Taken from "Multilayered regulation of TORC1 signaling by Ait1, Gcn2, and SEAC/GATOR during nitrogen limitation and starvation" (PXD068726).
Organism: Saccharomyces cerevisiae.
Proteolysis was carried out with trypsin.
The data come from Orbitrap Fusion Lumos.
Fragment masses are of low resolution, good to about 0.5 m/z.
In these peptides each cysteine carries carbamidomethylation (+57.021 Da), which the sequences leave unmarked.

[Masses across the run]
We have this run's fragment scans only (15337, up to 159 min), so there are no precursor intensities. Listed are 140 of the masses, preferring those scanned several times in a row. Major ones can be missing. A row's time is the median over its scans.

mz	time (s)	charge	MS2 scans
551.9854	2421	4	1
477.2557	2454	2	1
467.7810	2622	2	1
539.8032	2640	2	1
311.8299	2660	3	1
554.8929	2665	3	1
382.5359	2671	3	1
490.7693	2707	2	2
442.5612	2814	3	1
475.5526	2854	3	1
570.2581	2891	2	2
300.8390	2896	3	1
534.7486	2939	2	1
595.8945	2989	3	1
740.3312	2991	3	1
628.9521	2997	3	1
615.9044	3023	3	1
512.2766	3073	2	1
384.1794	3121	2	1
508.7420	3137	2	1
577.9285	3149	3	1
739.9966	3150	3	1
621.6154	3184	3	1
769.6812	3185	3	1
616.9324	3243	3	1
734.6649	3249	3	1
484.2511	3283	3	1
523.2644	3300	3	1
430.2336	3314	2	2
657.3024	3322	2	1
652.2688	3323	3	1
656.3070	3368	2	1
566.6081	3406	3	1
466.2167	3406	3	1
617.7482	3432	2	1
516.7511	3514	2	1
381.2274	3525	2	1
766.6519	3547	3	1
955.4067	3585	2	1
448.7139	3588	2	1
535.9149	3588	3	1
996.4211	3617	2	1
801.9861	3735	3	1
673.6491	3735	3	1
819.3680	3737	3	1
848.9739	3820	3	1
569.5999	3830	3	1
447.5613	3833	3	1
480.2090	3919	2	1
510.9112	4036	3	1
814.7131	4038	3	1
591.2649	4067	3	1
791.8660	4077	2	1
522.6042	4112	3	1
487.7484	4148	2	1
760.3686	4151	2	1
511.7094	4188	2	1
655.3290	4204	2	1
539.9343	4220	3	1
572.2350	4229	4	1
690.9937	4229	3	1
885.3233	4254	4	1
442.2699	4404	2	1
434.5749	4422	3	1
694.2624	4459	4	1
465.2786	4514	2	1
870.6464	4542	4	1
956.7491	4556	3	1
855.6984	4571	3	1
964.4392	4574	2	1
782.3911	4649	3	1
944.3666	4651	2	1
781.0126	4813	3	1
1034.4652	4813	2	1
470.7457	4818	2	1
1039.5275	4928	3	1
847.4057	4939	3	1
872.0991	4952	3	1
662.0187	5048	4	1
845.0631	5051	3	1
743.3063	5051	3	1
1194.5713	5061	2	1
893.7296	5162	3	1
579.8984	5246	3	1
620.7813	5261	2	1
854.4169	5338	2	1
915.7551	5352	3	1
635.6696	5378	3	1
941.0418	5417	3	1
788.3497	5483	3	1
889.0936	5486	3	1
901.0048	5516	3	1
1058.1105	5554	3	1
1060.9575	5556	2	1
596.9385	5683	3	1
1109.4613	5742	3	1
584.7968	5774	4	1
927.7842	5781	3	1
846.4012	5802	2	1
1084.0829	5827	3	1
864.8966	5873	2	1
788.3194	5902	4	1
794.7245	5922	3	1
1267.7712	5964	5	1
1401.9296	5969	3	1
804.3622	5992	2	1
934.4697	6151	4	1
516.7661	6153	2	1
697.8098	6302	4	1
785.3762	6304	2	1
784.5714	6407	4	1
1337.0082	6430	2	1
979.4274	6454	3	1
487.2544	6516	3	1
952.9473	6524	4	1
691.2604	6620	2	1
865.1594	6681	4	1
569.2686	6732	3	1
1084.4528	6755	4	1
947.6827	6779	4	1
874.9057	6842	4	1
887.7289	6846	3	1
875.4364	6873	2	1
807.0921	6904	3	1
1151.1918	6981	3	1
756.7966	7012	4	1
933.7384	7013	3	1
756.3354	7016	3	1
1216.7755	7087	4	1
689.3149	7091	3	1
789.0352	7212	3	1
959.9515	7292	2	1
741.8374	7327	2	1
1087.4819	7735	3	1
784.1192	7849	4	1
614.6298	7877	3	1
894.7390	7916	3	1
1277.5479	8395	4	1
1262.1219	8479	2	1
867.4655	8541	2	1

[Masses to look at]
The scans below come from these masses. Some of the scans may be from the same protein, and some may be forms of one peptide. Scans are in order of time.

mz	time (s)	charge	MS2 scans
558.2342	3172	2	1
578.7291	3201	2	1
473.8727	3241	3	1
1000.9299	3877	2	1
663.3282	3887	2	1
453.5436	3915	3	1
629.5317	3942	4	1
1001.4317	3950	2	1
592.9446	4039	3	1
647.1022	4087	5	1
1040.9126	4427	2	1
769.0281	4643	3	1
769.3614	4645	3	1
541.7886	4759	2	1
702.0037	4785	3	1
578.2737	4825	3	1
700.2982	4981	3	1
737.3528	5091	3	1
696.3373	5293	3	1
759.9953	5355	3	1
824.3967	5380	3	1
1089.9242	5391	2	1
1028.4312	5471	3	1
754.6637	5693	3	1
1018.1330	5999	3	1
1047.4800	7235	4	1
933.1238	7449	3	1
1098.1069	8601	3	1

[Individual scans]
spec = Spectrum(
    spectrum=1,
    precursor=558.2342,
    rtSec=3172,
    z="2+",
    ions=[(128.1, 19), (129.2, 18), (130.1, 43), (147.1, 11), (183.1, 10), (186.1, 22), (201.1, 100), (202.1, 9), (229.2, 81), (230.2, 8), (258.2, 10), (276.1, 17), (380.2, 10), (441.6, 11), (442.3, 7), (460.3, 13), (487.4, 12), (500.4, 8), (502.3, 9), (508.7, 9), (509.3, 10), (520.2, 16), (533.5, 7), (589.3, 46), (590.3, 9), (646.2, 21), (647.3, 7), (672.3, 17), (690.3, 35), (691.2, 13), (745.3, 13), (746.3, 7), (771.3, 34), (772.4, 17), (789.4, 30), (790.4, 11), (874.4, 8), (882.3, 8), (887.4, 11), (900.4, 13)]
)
Fragment matches: 147.1 = y1 +K; 276.1 = y2 +E; 520.2 = y4 +ED; 887.4 = y7 +VTS[Phospho]; 508.7 = y8(2+) +E; 229.2 = b2 +VE; 130.1 = y1-NH3; 258.2 = y2-H2O; 502.3 = y4-H2O; 589.3 = y5-H3PO4; 690.3 = y6-H3PO4; 789.4 = y7-H3PO4; 201.1 = a2; 590.3 = y5-H3PO4 M+1; 691.2 = y6-H3PO4 M+1; 790.4 = y7-H3PO4 M+1
Peptide: VEVTS[Phospho]EDEK (confidence 90%) or VEVT[Phospho]SEDEK (confidence 10%)

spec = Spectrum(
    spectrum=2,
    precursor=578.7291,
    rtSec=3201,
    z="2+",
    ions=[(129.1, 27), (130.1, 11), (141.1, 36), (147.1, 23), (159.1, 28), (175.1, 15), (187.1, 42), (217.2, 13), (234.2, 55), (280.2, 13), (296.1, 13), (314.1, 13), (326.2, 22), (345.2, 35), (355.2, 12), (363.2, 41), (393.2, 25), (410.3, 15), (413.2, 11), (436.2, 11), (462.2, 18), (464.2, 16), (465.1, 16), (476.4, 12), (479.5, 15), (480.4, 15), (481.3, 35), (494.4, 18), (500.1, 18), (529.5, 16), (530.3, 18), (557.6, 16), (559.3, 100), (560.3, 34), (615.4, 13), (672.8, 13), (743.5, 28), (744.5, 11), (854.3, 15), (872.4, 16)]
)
Fragment matches: 147.1 = y1 +K; 234.2 = y2 +S; 363.2 = y3 +E; 462.2 = y4 +V; 559.3 = y5 +P; 280.2 = y5(2+); 187.1 = b2 +AD; 129.1 = y1-H2O; 217.2 = y2-NH3; 345.2 = y3-H2O; 872.4 = y8-H3PO4; 494.4 = y9-H3PO4(2+); 500.1 = b5-H3PO4; 159.1 = a2; 560.3 = y5 M+1
Peptide: ADES[Phospho]DPVESK (confidence 99%)

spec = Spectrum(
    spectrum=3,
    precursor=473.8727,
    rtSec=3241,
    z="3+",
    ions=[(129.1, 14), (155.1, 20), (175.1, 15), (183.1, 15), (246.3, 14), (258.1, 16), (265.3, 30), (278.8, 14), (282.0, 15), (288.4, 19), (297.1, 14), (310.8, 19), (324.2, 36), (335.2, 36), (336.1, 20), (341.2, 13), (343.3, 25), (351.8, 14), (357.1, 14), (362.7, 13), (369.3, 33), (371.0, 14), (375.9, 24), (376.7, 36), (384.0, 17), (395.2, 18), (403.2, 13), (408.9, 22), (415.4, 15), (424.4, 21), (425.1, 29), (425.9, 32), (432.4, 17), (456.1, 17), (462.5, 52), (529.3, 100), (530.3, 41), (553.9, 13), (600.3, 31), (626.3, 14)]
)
Fragment matches: 175.1 = y1 +R; 432.4 = y4 +GAE; 529.3 = y5 +P; 600.3 = y6 +A; 369.3 = y7(2+) +H; 462.5 = y9(2+) +GE; 297.1 = b2 +ES[Phospho]; 384.0 = b3 +S; 530.3 = y5 M+1
Peptide: ES[Phospho]SIGEHAPGAER (confidence 50%) or ESS[Phospho]IGEHAPGAER (confidence 45%)

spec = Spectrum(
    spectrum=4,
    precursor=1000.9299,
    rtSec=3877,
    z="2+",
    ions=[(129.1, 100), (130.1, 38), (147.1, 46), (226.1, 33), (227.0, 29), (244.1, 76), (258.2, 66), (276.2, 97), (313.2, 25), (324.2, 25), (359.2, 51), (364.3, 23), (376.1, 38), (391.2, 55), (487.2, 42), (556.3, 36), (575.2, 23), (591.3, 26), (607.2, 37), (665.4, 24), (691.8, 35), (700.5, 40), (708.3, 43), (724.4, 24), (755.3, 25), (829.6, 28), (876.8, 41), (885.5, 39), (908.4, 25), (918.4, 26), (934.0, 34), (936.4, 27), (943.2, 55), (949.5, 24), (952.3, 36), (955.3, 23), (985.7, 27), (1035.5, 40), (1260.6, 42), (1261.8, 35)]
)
Fragment matches: 147.1 = y1 +K; 276.2 = y2 +E; 391.2 = y3 +D; 607.2 = y5 +SE; 708.3 = y6 +T; 936.4 = y8 +EV; 1035.5 = y9 +V; 1260.6 = y11 +PK; 244.1 = b2 +DQ; 359.2 = b3 +D; 487.2 = b4 +Q; 129.1 = y1-H2O; 918.4 = y8-H2O; 665.4 = y12-H3PO4(2+); 226.1 = b2-H2O; 556.3 = b5-H2O; 949.5 = b8-NH3; 952.3 = precursor-H3PO4(2+); 1261.8 = y11 M+1
Peptide: DQDQSS[Phospho]PKVEVTSEDEK (confidence 90%) or DQDQS[Phospho]SPKVEVTSEDEK (confidence 10%)

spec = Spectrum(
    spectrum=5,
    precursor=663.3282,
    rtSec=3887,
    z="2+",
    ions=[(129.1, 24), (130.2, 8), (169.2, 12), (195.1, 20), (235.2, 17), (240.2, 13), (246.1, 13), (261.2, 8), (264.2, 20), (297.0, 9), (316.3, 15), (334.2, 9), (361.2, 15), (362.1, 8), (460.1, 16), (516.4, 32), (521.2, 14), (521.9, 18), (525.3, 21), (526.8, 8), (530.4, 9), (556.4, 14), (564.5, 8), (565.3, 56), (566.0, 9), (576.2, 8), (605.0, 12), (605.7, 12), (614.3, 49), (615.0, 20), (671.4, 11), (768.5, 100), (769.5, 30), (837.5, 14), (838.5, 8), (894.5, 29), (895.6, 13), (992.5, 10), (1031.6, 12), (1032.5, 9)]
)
Fragment matches: 671.4 = y6; 768.5 = y7 +P; 992.5 = y9 +GS[Phospho]; 565.3 = y10(2+) +H; 334.2 = b3 +VPH; 837.5 = y8-H3PO4; 894.5 = y9-H3PO4; 1031.6 = y10-H3PO4; 516.4 = y10-H3PO4(2+); 460.1 = b5-H3PO4; 169.2 = a2; 316.3 = b3-H2O or y3-NH3; 556.4 = y5-H2O or y10-H2O(2+); 614.3 = precursor-H3PO4(2+); 769.5 = y7 M+1; 838.5 = y8-H3PO4 M+1
Peptide: VPHGS[Phospho]PPQLGTR (confidence 99%)

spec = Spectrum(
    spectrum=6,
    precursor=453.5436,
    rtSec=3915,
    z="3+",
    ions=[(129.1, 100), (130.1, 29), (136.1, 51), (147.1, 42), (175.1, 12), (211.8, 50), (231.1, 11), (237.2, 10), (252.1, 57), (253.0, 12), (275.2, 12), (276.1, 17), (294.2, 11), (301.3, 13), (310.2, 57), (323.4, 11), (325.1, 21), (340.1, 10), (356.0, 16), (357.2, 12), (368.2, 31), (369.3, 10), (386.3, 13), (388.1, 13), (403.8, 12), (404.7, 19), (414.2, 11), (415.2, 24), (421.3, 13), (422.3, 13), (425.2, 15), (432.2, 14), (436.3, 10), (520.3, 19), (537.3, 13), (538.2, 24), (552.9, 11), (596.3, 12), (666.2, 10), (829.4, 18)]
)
Fragment matches: 147.1 = y1 +K; 275.2 = y2 +K; 211.8 = y3(2+) +F; 537.3 = y4 +D; 666.2 = y5 +E; 829.4 = y6 +Y; 415.2 = y6(2+); 552.9 = y8(2+) +FK; 596.3 = y9(2+) +S; 129.1 = y1-H2O; 520.3 = y4-NH3; 432.2 = b4-H3PO4; 421.3 = precursor-H3PO4(3+); 136.1 = Y immonium
Peptide: S[Phospho]SFKYEDFKK (confidence 70%) or SS[Phospho]FKYEDFKK (confidence 25%)

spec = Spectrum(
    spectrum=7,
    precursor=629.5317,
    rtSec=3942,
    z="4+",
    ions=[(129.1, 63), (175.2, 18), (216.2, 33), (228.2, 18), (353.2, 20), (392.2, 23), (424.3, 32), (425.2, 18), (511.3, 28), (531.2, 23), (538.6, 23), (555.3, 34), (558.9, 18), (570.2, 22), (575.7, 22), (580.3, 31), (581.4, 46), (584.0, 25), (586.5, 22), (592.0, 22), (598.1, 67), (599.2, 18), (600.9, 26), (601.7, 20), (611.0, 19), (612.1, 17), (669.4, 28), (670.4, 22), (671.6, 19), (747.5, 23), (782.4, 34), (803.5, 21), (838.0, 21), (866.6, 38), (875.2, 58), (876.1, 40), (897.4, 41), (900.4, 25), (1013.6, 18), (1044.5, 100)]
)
Fragment matches: 175.2 = y1 +R; 425.2 = y3 +HL; 900.4 = y7; 1013.6 = y8 +L; 575.7 = y9(2+) +H; 747.5 = y12(2+) +NND; 353.2 = b3 +RPV; 424.3 = b4 +A; 511.3 = b5 +S; 669.4 = b7 +SA; 580.3 = b6-H2O; 129.1 = a1
Peptide: RPVASSAGS[Phospho]ENNDHLDDMNHLR (confidence 95%)

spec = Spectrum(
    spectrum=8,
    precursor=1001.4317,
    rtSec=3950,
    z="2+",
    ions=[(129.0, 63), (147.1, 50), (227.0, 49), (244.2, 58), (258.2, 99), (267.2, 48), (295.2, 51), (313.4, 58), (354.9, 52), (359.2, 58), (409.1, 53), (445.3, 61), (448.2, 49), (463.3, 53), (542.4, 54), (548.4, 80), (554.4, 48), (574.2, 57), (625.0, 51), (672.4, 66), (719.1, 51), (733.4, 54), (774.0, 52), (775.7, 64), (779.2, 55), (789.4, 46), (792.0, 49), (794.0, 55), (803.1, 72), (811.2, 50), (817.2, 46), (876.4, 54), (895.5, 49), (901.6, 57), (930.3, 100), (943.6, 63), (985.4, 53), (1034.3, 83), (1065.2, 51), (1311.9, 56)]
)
Fragment matches: 147.1 = y1 +K; 943.6 = y16(2+); 244.2 = b2 +DQ; 359.2 = b3 +D; 574.2 = b5 +QS; 985.4 = b9; 129.0 = y1-H2O; 789.4 = y7-H3PO4; 227.0 = b2-NH3
Peptide: DQDQSSPKVEVTS[Phospho]EDEK isolated at M+1 (confidence 65%) or DQDQSSPKVEVT[Phospho]SEDEK isolated at M+1 (confidence 20%)

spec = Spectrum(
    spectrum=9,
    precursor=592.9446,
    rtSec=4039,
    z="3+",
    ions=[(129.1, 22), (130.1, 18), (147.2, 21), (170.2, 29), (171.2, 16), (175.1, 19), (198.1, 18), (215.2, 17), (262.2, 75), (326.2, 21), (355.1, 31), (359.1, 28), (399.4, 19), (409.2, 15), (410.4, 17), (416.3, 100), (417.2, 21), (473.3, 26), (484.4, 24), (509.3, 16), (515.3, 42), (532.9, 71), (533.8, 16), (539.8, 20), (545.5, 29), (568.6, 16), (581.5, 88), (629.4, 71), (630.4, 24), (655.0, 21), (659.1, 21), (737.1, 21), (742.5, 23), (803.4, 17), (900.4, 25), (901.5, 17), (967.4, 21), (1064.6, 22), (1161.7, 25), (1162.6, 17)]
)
Fragment matches: 175.1 = y1 +R; 262.2 = y2 +S; 359.1 = y3 +P; 416.3 = y4 +G; 515.3 = y5 +V; 629.4 = y6 +N; 742.5 = y7 +L; 198.1 = b3(2+) +NS[Phospho]L; 509.3 = b9-H2O(2+) or b4; 417.2 = y4 M+1; 630.4 = y6 M+1
Peptide: NS[Phospho]LNHSNSTLNVGPSR (confidence 50%) or NSLNHSNS[Phospho]TLNVGPSR (confidence 20%) or NSLNHS[Phospho]NSTLNVGPSR (confidence 20%) or NSLNHSNST[Phospho]LNVGPSR (confidence 10%)

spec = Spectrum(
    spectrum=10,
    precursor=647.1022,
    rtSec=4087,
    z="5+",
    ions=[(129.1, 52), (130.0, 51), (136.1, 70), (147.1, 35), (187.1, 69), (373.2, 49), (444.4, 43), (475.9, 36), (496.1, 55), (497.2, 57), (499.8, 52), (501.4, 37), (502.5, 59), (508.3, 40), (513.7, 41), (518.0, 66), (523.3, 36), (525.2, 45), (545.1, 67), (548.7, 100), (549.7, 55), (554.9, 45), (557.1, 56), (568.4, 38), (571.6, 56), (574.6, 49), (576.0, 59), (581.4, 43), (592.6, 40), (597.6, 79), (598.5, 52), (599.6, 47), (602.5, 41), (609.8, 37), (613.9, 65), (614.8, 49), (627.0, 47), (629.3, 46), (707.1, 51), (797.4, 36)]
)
Fragment matches: 147.1 = y1 +K; 373.2 = y3 +PE; 444.4 = y4 +A; 545.1 = y5 +T; 797.4 = y7 +DH; 129.1 = y1-H2O
Peptide: NNSNRPHLAKGESY[Phospho]QSAEQEIDHTAPEK isolated at M+1 (confidence 25%) or NNS[Phospho]NRPHLAKGESYQSAEQEIDHTAPEK isolated at M+1 (confidence 15%) or NNSNRPHLAKGESYQS[Phospho]AEQEIDHTAPEK isolated at M+1 (confidence 15%) or NNSNRPHLAKGES[Phospho]YQSAEQEIDHTAPEK isolated at M+1 (confidence 10%)

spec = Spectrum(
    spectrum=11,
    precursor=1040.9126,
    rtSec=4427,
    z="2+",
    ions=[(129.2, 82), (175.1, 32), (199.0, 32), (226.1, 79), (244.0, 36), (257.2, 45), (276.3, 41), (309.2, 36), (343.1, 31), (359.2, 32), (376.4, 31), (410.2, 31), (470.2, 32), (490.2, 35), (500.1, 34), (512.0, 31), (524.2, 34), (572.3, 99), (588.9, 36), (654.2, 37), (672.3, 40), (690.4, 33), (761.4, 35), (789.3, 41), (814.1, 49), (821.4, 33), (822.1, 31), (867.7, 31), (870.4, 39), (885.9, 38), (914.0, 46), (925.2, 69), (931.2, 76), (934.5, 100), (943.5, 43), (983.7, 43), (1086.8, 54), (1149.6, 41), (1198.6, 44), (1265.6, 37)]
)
Fragment matches: 276.3 = y2 +EK; 983.7 = y16(2+); 244.0 = b2 +DQ; 359.2 = b3 +D; 654.2 = b5 +QS[Phospho]; 821.4 = b6 +S[Phospho]; 129.2 = y1-H2O; 226.1 = b2-H2O; 470.2 = b4-NH3; 588.9 = b10-H3PO4(2+)
Peptide: DQDQS[Phospho]S[Phospho]PKVEVTSEDEK (confidence 30%) or DQDQS[Phospho]SPKVEVTS[Phospho]EDEK (confidence 25%) or DQDQSS[Phospho]PKVEVTS[Phospho]EDEK (confidence 20%) or DQDQS[Phospho]SPKVEVT[Phospho]SEDEK (confidence 5%)

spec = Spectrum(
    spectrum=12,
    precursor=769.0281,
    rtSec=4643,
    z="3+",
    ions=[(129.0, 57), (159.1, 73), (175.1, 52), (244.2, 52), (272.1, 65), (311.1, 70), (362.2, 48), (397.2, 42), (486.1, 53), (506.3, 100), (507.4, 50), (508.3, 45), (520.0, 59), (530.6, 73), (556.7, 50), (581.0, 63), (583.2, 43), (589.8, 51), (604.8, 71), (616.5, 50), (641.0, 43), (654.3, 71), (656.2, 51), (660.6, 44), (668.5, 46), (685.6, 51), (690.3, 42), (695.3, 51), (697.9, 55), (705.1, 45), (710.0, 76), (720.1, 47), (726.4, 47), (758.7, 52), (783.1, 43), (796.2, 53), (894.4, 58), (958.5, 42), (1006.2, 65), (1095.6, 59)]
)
Fragment matches: 175.1 = y1 +R; 506.3 = y4 +PPH; 894.4 = y7 +FLQ; 1095.6 = y9 +NS; 272.1 = b5(2+); 556.7 = b11-H3PO4(2+)
Peptide: NNSRAVS[Phospho]TANDNSFLQPPHR (confidence 35%) or NNSRAVST[Phospho]ANDNSFLQPPHR (confidence 25%) or NNS[Phospho]RAVSTANDNSFLQPPHR (confidence 25%)

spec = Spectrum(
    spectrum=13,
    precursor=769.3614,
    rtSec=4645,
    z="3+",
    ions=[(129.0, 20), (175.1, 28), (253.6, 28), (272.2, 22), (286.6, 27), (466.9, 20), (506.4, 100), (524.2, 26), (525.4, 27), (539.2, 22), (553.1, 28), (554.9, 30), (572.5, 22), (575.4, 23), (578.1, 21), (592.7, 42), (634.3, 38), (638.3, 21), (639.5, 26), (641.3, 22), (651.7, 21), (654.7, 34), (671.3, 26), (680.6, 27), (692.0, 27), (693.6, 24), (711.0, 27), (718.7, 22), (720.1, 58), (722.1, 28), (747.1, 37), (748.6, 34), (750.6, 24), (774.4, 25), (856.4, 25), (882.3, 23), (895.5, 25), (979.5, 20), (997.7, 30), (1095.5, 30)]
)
Fragment matches: 175.1 = y1 +R; 506.4 = y4 +PPH; 253.6 = y4(2+); 634.3 = y5 +Q; 747.1 = y6 +L; 748.6 = y13(2+); 997.7 = b18(2+); 524.2 = a4; 882.3 = a8; 1095.5 = y9 or b10
Peptide: NNS[Phospho]RAVSTANDNSFLQPPHR isolated at M+1 (confidence 60%) or NNSRAVS[Phospho]TANDNSFLQPPHR isolated at M+1 (confidence 15%) or NNSRAVSTANDNS[Phospho]FLQPPHR isolated at M+1 (confidence 5%) or NNSRAVST[Phospho]ANDNSFLQPPHR isolated at M+1 (confidence 5%)

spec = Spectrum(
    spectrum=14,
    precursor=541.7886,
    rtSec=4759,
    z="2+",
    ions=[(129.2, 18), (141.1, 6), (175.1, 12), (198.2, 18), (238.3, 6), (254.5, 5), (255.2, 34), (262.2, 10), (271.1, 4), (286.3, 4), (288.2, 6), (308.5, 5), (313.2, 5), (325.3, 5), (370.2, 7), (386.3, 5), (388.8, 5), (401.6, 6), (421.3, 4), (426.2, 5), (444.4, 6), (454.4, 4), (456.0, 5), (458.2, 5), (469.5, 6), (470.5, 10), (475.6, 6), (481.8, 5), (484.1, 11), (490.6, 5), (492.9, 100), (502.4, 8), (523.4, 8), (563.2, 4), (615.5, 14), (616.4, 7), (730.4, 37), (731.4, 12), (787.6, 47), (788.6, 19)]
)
Fragment matches: 175.1 = y1 +R; 288.2 = y2 +L; 502.4 = y4 +TI; 615.5 = y5 +L; 730.4 = y6 +D; 787.6 = y7 +G; 271.1 = y2-NH3; 198.2 = b2-H3PO4; 255.2 = b3-H3PO4; 370.2 = b4-H3PO4; 563.2 = b5-H2O; 325.3 = a3; 492.9 = precursor-H3PO4(2+); 616.4 = y5 M+1; 731.4 = y6 M+1; 788.6 = y7 M+1
Peptide: S[Phospho]KGDLTILR (confidence 99%)

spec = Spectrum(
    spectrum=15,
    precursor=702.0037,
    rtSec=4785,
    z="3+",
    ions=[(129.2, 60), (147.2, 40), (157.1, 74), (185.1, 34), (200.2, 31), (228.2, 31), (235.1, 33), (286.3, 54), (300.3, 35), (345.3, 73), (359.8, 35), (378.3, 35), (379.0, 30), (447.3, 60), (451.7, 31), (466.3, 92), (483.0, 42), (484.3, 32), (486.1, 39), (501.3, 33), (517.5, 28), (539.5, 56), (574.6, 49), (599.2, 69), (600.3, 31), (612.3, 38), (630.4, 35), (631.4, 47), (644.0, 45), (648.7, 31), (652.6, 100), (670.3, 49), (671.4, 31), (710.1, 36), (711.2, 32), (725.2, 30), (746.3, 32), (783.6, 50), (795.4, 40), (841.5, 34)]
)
Fragment matches: 147.2 = y1 +K; 345.3 = y3 +PT; 599.2 = y5 +SS[Phospho]; 841.5 = y7 +LE; 670.3 = b6; 783.6 = b7 +I; 539.5 = b9(2+) +FM[Oxidation]; 129.2 = y1-H2O; 501.3 = y5-H3PO4; 157.1 = a2; 600.3 = y5 M+1
Peptide: LAPHHNIFM[Oxidation]ANLESS[Phospho]PTK isolated at M+1 (confidence 85%) or LAPHHNIFM[Oxidation]ANLES[Phospho]SPTK isolated at M+1 (confidence 10%)

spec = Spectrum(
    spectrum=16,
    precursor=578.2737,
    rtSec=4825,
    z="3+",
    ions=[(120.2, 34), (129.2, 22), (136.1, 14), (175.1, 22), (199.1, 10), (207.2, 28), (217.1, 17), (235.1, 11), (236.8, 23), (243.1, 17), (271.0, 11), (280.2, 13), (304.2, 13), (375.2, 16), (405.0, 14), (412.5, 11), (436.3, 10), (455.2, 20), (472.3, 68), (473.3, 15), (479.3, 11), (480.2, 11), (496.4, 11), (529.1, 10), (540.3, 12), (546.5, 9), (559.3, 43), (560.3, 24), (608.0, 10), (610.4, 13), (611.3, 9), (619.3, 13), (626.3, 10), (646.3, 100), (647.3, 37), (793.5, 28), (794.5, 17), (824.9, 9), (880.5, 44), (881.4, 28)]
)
Fragment matches: 175.1 = y1 +R; 375.2 = y3 +SL; 472.3 = y4 +P; 236.8 = y4(2+); 559.3 = y5 +S; 280.2 = y5(2+); 646.3 = y6 +S; 793.5 = y7 +F; 880.5 = y8 +S; 243.1 = b2 +NK; 455.2 = y4-NH3; 496.4 = y9-H2O(2+); 626.3 = b6-H3PO4; 120.2 = F immonium; 473.3 = y4 M+1; 647.3 = y6 M+1; 794.5 = y7 M+1; 881.4 = y8 M+1
Peptide: NKSINS[Phospho]ESFSSPSLR (confidence 55%) or NKS[Phospho]INSESFSSPSLR (confidence 30%) or NKSINSES[Phospho]FSSPSLR (confidence 15%)

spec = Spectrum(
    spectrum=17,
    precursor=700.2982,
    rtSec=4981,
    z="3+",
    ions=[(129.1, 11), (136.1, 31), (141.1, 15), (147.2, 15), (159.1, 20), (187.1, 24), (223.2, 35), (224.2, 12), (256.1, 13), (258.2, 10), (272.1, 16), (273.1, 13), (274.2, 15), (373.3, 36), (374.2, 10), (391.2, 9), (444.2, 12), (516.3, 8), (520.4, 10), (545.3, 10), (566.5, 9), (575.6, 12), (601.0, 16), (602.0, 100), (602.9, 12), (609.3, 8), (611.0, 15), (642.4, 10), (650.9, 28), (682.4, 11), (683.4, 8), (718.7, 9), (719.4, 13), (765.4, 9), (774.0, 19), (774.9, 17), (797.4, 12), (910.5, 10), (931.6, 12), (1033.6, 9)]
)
Fragment matches: 147.2 = y1 +K; 373.3 = y3 +PE; 444.2 = y4 +A; 545.3 = y5 +T; 682.4 = y6 +H; 797.4 = y7 +D; 910.5 = y8 +I; 520.4 = y9(2+) +E; 609.3 = y15(3+); 187.1 = b2 +GE; 274.2 = b3 +S; 129.1 = y1-H2O; 258.2 = y2-H2O; 256.1 = b3-H2O; 159.1 = a2; 136.1 = Y immonium; 374.2 = y3 M+1
Peptide: GESYQS[Phospho]AEQEIDHTAPEK (confidence 80%) or GESY[Phospho]QSAEQEIDHTAPEK (confidence 10%) or GES[Phospho]YQSAEQEIDHTAPEK (confidence 5%)

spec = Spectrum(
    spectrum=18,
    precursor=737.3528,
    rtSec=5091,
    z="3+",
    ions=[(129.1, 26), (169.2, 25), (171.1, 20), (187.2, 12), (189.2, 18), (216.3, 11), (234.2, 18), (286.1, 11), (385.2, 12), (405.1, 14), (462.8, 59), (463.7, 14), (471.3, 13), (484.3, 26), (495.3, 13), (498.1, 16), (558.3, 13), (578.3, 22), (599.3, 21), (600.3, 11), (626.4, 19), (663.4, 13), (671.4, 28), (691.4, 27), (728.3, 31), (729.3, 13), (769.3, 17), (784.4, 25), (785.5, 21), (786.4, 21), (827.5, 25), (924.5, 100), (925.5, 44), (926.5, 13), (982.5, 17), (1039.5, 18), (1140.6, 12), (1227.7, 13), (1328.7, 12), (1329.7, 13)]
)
Fragment matches: 234.2 = y2 +SK; 484.3 = y4 +HI; 599.3 = y5 +D; 728.3 = y6 +E; 827.5 = y7 +V; 924.5 = y8 +P; 462.8 = y8(2+); 1039.5 = y9 +D; 1140.6 = y10 +T; 1227.7 = y11 +S; 1328.7 = y12 +T; 769.3 = b7; 385.2 = b7(2+); 129.1 = y1-H2O; 471.3 = b5-H2O; 558.3 = b6-H3PO4; 671.4 = b7-H3PO4; 784.4 = b8-H3PO4; 729.3 = y6 M+1; 925.5 = y8 M+1; 1329.7 = y12 M+1
Peptide: ASKSN[Deamidated]S[Phospho]LITSTDPVEDHISK (confidence 90%)

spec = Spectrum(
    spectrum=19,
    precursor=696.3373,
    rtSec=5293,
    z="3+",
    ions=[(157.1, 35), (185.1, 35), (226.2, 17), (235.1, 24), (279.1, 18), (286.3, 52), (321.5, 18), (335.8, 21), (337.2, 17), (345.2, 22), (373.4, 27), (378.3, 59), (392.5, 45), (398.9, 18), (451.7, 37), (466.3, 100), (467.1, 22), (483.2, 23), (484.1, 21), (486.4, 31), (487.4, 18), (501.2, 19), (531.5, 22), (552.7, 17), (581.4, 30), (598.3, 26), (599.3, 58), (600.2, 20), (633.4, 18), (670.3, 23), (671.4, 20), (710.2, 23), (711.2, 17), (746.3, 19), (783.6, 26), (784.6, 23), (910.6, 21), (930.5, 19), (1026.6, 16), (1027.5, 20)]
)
Fragment matches: 345.2 = y3 +PTK; 599.3 = y5 +SS[Phospho]; 185.1 = b2 +LA; 279.1 = b5(2+) +PHH; 670.3 = b6 +N; 335.8 = b6(2+); 783.6 = b7 +I; 392.5 = b7(2+); 930.5 = b8 +F; 531.5 = b9(2+) +M; 378.3 = b10(3+) +A; 501.2 = y5-H3PO4; 710.2 = y6-H2O; 157.1 = a2; 600.2 = y5 M+1
Peptide: LAPHHNIFMANLESS[Phospho]PTK (confidence 70%) or LAPHHNIFMANLES[Phospho]SPTK (confidence 10%) or LAPHHNIFMANLESSPT[Phospho]K (confidence 5%)

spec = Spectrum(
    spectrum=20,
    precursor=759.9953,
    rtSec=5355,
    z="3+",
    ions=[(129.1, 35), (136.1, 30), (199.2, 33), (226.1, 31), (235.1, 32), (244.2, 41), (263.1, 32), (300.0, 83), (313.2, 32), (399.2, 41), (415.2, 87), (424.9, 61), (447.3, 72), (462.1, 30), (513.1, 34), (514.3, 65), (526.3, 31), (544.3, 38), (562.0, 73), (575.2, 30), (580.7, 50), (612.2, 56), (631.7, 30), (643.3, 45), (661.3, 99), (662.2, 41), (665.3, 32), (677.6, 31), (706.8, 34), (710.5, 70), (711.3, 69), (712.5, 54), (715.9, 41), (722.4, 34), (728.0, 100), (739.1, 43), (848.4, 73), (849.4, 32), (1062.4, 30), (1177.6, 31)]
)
Fragment matches: 848.4 = y6; 424.9 = y6(2+); 1062.4 = y8 +TI; 244.2 = b2 +RS; 715.9 = b12(2+); 313.2 = b3-H3PO4; 129.1 = a1; 136.1 = Y immonium; 849.4 = y6 M+1
Peptide: RSS[Phospho]GPM[Oxidation]DFQNTIHNMQYR (confidence 45%) or RS[Phospho]SGPM[Oxidation]DFQNTIHNMQYR (confidence 35%) or RSSGPM[Oxidation]DFQNT[Phospho]IHNMQYR (confidence 5%)

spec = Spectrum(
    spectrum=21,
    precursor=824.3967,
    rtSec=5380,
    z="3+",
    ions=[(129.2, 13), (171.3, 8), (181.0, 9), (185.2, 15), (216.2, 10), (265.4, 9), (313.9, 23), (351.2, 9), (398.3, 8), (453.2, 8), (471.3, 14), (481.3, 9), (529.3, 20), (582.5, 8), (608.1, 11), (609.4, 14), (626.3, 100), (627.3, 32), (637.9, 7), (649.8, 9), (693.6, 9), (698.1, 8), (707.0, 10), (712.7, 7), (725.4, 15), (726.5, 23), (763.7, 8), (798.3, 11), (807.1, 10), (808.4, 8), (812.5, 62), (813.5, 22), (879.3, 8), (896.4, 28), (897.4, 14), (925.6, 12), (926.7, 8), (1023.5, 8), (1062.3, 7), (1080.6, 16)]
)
Fragment matches: 529.3 = y5; 265.4 = y5(2+); 626.3 = y6 +P; 313.9 = y6(2+); 725.4 = y7 +V; 812.5 = y8 +S; 925.6 = y9 +I; 216.2 = b2 +TN; 896.4 = b8; 1080.6 = b10 +PS; 609.4 = y6-NH3; 398.3 = b4-H2O; 879.3 = b8-NH3; 1062.3 = b10-H2O; 582.5 = b11-H2O(2+); 627.3 = y6 M+1; 813.5 = y8 M+1; 897.4 = b8 M+1; 926.7 = y9 M+1
Peptide: TNVTHNNDPSTS[Phospho]PTISVPPGVTR (confidence 65%) or TNVTHNNDPST[Phospho]SPTISVPPGVTR (confidence 10%) or TNVTHNNDPS[Phospho]TSPTISVPPGVTR (confidence 10%)

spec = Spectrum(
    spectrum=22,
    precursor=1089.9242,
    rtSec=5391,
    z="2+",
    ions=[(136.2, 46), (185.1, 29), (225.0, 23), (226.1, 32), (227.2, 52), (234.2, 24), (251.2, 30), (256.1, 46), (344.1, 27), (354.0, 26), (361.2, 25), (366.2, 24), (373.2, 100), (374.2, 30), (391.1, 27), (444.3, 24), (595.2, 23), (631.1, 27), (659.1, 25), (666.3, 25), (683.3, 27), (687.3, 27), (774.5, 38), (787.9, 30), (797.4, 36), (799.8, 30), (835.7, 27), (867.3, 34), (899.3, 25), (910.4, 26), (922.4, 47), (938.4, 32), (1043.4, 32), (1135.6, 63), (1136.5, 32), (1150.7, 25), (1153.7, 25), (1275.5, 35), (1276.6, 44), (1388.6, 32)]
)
Fragment matches: 373.2 = y3 +PEK; 444.3 = y4 +A; 797.4 = y7 +DHT; 910.4 = y8 +I; 354.0 = b3 +GES[Phospho]; 1150.7 = y10-NH3; 256.1 = b3-H3PO4; 136.2 = Y immonium; 374.2 = y3 M+1
Peptide: GES[Phospho]YQS[Phospho]AEQEIDHTAPEK (confidence 65%) or GES[Phospho]Y[Phospho]QSAEQEIDHTAPEK (confidence 15%) or GESY[Phospho]QS[Phospho]AEQEIDHTAPEK (confidence 5%)

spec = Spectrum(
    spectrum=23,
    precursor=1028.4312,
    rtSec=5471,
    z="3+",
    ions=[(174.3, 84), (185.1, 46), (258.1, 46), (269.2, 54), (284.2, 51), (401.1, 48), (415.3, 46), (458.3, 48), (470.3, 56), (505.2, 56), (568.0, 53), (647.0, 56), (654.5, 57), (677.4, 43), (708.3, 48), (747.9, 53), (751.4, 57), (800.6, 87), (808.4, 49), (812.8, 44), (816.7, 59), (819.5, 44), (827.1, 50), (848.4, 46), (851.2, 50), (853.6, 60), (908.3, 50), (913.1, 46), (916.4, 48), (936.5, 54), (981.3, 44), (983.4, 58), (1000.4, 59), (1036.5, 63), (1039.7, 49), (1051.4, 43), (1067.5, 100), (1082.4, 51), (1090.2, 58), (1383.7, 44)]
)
Fragment matches: 751.4 = y7; 1036.5 = y10 +GNN; 819.5 = y15(2+); 1051.4 = y19(2+); 981.3 = b9
Peptide: NS[Phospho]PGEEGETVHMPEEDDIGNNEVSSTTK isolated at M+1 (confidence 30%) or NSPGEEGET[Phospho]VHMPEEDDIGNNEVSSTTK isolated at M+1 (confidence 5%) or NSPGEEGETVHMPEEDDIGNNEVSS[Phospho]TTK isolated at M+1 (confidence 5%)

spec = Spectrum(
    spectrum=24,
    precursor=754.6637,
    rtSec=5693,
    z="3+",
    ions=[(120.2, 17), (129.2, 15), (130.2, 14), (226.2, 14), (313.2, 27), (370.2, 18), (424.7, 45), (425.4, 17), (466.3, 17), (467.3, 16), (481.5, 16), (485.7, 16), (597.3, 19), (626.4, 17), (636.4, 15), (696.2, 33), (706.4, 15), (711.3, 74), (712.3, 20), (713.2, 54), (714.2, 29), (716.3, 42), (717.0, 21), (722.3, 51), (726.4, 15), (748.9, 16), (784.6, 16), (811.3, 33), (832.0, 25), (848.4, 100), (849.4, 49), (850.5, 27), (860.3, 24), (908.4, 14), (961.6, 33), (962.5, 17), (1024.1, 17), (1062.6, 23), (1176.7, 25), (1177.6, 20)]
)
Fragment matches: 466.3 = y3 +QYR; 597.3 = y4 +M; 711.3 = y5 +N; 848.4 = y6 +H; 424.7 = y6(2+); 961.6 = y7 +I; 481.5 = y7(2+); 1062.6 = y8 +T; 1176.7 = y9 +N; 726.4 = y11(2+) +FQ; 696.2 = b6; 811.3 = b7 +D; 226.2 = b2-H3PO4; 313.2 = b3-H3PO4; 370.2 = b4-H3PO4; 713.2 = b7-H3PO4; 860.3 = b8-H3PO4; 129.2 = a1; 722.3 = precursor-H3PO4(3+); 748.9 = precursor-H2O(3+); 120.2 = F immonium; 712.3 = y5 M+1; 714.2 = b7-H3PO4 M+1; 849.4 = y6 M+1; 962.5 = y7 M+1; 1177.6 = y9 M+1
Peptide: RS[Phospho]SGPMDFQNTIHNMQYR (confidence 60%) or RSS[Phospho]GPMDFQNTIHNMQYR (confidence 40%)

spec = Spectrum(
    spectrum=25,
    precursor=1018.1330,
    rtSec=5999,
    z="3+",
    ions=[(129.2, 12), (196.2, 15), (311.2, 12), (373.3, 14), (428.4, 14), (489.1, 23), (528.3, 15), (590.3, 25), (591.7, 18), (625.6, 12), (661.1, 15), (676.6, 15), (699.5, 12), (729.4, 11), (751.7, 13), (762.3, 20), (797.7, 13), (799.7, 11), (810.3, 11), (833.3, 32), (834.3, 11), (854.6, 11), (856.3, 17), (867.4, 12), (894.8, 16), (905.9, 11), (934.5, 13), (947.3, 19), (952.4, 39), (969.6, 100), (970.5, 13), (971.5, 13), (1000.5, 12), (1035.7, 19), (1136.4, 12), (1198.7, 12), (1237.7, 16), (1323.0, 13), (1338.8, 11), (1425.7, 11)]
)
Fragment matches: 489.1 = y4; 590.3 = y5 +T; 762.3 = y7 +TA; 833.3 = y8 +A; 934.5 = y9 +T; 1425.7 = y14; 969.6 = y27(3+); 311.2 = b4-H3PO4; 1136.4 = y11 or b22-H2O(2+); 834.3 = y8 M+1
Peptide: GSPS[Phospho]PSSNRDTLFSLSSDTTTATATNNNK isolated at M+1 (confidence 40%) or GS[Phospho]PSPSSNRDTLFSLSSDTTTATATNNNK isolated at M+1 (confidence 25%) or GSPSPSS[Phospho]NRDTLFSLSSDTTTATATNNNK isolated at M+1 (confidence 5%) or GSPSPS[Phospho]SNRDTLFSLSSDTTTATATNNNK isolated at M+1 (confidence 5%)

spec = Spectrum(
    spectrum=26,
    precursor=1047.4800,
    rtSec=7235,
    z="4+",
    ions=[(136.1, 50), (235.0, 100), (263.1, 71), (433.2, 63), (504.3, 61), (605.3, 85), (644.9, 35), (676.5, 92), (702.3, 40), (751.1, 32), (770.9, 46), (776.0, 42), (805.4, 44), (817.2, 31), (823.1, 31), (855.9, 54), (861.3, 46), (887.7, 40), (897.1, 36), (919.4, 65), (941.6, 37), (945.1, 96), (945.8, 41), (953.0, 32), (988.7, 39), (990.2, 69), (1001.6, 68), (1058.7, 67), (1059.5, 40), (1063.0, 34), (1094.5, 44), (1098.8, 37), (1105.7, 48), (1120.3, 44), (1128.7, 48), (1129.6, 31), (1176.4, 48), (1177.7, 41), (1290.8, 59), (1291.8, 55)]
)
Fragment matches: 433.2 = y4; 504.3 = y5 +A; 605.3 = y6 +T; 676.5 = y7 +A; 805.4 = y8 +E; 919.4 = y9 +N; 1290.8 = y13; 702.3 = y14(2+) +L; 751.1 = y15(2+) +P; 1105.7 = y21(2+); 263.1 = b2 +VY; 1177.7 = y23-H3PO4(2+); 136.1 = Y immonium; 1291.8 = y13 M+1
Peptide: VYAPPGYEQYARPQDELEDLNAS[Phospho]PLDANANEATAGSNR (confidence 75%) or VYAPPGY[Phospho]EQYARPQDELEDLNASPLDANANEATAGSNR (confidence 10%) or VYAPPGYEQY[Phospho]ARPQDELEDLNASPLDANANEATAGSNR (confidence 5%)

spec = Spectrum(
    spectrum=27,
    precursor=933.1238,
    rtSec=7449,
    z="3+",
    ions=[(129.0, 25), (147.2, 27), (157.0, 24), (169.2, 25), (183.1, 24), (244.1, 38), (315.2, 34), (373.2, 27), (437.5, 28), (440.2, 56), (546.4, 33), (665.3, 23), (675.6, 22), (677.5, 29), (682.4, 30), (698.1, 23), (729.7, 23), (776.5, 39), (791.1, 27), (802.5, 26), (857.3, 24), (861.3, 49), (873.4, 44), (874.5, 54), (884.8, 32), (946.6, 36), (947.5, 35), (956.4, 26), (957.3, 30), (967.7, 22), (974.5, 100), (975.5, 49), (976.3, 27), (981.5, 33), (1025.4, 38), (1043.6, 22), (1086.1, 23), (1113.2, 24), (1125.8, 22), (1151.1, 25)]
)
Fragment matches: 677.5 = y6; 776.5 = y7 +V; 873.4 = y8 +P; 437.5 = y8(2+); 147.2 = b2(2+) +EY; 861.3 = b7; 974.5 = b8 +I; 157.0 = y1-H2O; 546.4 = y5 or b4; 956.4 = y9-H3PO4 or b8-H2O; 1043.6 = y10-H3PO4 or a9; 975.5 = b8 M+1
Peptide: EYRPVDTIPLNDLEST[Phospho]PVMVNSAR isolated at M+1 (confidence 80%) or EYRPVDT[Phospho]IPLNDLESTPVMVNSAR isolated at M+1 (confidence 10%)

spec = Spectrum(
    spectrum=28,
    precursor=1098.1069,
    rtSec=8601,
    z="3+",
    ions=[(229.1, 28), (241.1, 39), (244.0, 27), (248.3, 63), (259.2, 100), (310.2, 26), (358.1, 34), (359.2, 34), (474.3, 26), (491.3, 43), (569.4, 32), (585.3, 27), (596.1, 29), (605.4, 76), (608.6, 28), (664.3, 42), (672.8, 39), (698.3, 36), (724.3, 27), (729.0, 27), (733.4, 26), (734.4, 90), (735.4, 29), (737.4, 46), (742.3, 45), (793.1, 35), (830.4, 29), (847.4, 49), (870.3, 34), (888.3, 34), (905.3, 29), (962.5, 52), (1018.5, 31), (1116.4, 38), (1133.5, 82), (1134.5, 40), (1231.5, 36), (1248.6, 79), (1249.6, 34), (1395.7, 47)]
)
Fragment matches: 248.3 = y2 +TK; 491.3 = y4 +NE; 605.4 = y5 +N; 734.4 = y6 +E; 847.4 = y7 +I; 962.5 = y8 +D; 1133.5 = y10 +GN; 1248.6 = y11 +D; 1395.7 = y12 +F; 698.3 = y12(2+); 259.2 = b3 +SGN; 596.1 = b6 +IS[Phospho]G; 1116.4 = b10; 474.3 = y4-NH3; 830.4 = y7-NH3; 742.3 = b8-H3PO4; 905.3 = b9-H3PO4; 1018.5 = b10-H3PO4; 735.4 = y6 M+1; 1134.5 = y10 M+1; 1249.6 = y11 M+1
Peptide: SGNIS[Phospho]GDEYLS[Phospho]QEEEVFDGNDIENNETK (confidence 75%) or S[Phospho]GNISGDEYLS[Phospho]QEEEVFDGNDIENNETK (confidence 20%)

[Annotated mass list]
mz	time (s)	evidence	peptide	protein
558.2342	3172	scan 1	VEVTS[Phospho]EDEK (site uncertain)	LEU1
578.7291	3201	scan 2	ADES[Phospho]DPVESK	MAP2
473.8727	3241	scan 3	ES[Phospho]SIGEHAPGAER (site uncertain)	IGD1
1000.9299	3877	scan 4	DQDQSS[Phospho]PKVEVTSEDEK (site uncertain)	LEU1
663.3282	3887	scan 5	VPHGS[Phospho]PPQLGTR	IGD1
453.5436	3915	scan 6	S[Phospho]SFKYEDFKK (site uncertain)	IGD1
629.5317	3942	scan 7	RPVASSAGS[Phospho]ENNDHLDDMNHLR	IVY1
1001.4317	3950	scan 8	DQDQSSPKVEVTS[Phospho]EDEK isolated at M+1 (site uncertain)	LEU1
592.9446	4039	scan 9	NS[Phospho]LNHSNSTLNVGPSR (site uncertain)	SEC9
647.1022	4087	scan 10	NNSNRPHLAKGESY[Phospho]QSAEQEIDHTAPEK isolated at M+1 (only a guess)	YLR257W, if the peptide is right
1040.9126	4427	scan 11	DQDQS[Phospho]S[Phospho]PKVEVTSEDEK (site uncertain)	LEU1
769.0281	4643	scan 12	NNSRAVS[Phospho]TANDNSFLQPPHR (site uncertain)	KRE6
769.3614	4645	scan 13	NNS[Phospho]RAVSTANDNSFLQPPHR isolated at M+1 (site uncertain)	KRE6
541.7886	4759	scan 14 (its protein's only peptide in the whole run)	S[Phospho]KGDLTILR	MRPL49 (rests on one peptide)
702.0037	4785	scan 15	LAPHHNIFM[Oxidation]ANLESS[Phospho]PTK isolated at M+1 (site uncertain)	SHE3
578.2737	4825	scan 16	NKSINS[Phospho]ESFSSPSLR (site uncertain)	YLR257W
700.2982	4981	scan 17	GESYQS[Phospho]AEQEIDHTAPEK (site uncertain)	YLR257W
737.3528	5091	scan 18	ASKSN[Deamidated]S[Phospho]LITSTDPVEDHISK	YLR257W
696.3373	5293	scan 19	LAPHHNIFMANLESS[Phospho]PTK (site uncertain)	SHE3
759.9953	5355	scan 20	RSS[Phospho]GPM[Oxidation]DFQNTIHNMQYR (site uncertain)	IGD1
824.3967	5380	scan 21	TNVTHNNDPSTS[Phospho]PTISVPPGVTR (site uncertain)	SHE3
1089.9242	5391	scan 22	GES[Phospho]YQS[Phospho]AEQEIDHTAPEK (site uncertain)	YLR257W
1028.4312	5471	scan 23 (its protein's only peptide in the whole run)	NS[Phospho]PGEEGETVHMPEEDDIGNNEVSSTTK isolated at M+1 (only a guess)	MSG5, if the peptide is right (rests on one peptide)
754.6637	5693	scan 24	RS[Phospho]SGPMDFQNTIHNMQYR (site uncertain)	IGD1
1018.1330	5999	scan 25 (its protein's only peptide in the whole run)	GSPS[Phospho]PSSNRDTLFSLSSDTTTATATNNNK isolated at M+1 (only a guess)	YCR061W, if the peptide is right (rests on one peptide)
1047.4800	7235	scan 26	VYAPPGYEQYARPQDELEDLNAS[Phospho]PLDANANEATAGSNR (site uncertain)	SEC9
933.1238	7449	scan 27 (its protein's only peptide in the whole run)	EYRPVDTIPLNDLEST[Phospho]PVMVNSAR isolated at M+1 (site uncertain)	YCR061W (rests on one peptide)
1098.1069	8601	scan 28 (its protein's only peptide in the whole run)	SGNIS[Phospho]GDEYLS[Phospho]QEEEVFDGNDIENNETK (site uncertain)	TFG2 (rests on one peptide)

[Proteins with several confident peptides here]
- Scans 1, 4, 8 and 11: 2 peptides of 3-isopropylmalate dehydratase (LEU1, P07264). These scans cover residues 483-499 of its 779 residues.
- Scans 3, 5, 6, 20 and 24: 4 peptides of Inhibitor of glycogen debranching 1 (IGD1, P43598). These scans cover residues 81-111, 160-171 and 174-183 of its 195 residues.
- Scans 9 and 26: 2 peptides of Protein transport protein SEC9 (SEC9, P40357). These scans cover residues 57-94 and 185-200 of its 651 residues.
- Scans 15, 19 and 21: 2 peptides of SWI5-dependent HO expression protein 3 (SHE3, P38272). These scans cover residues 14-31 and 383-405 of its 425 residues.
- Scans 16, 17, 18 and 22: 3 peptides of Uncharacterized protein YLR257W (YLR257W, Q06146). These scans cover residues 119-153 and 195-212 of its 321 residues. Scan 10 may belong here too.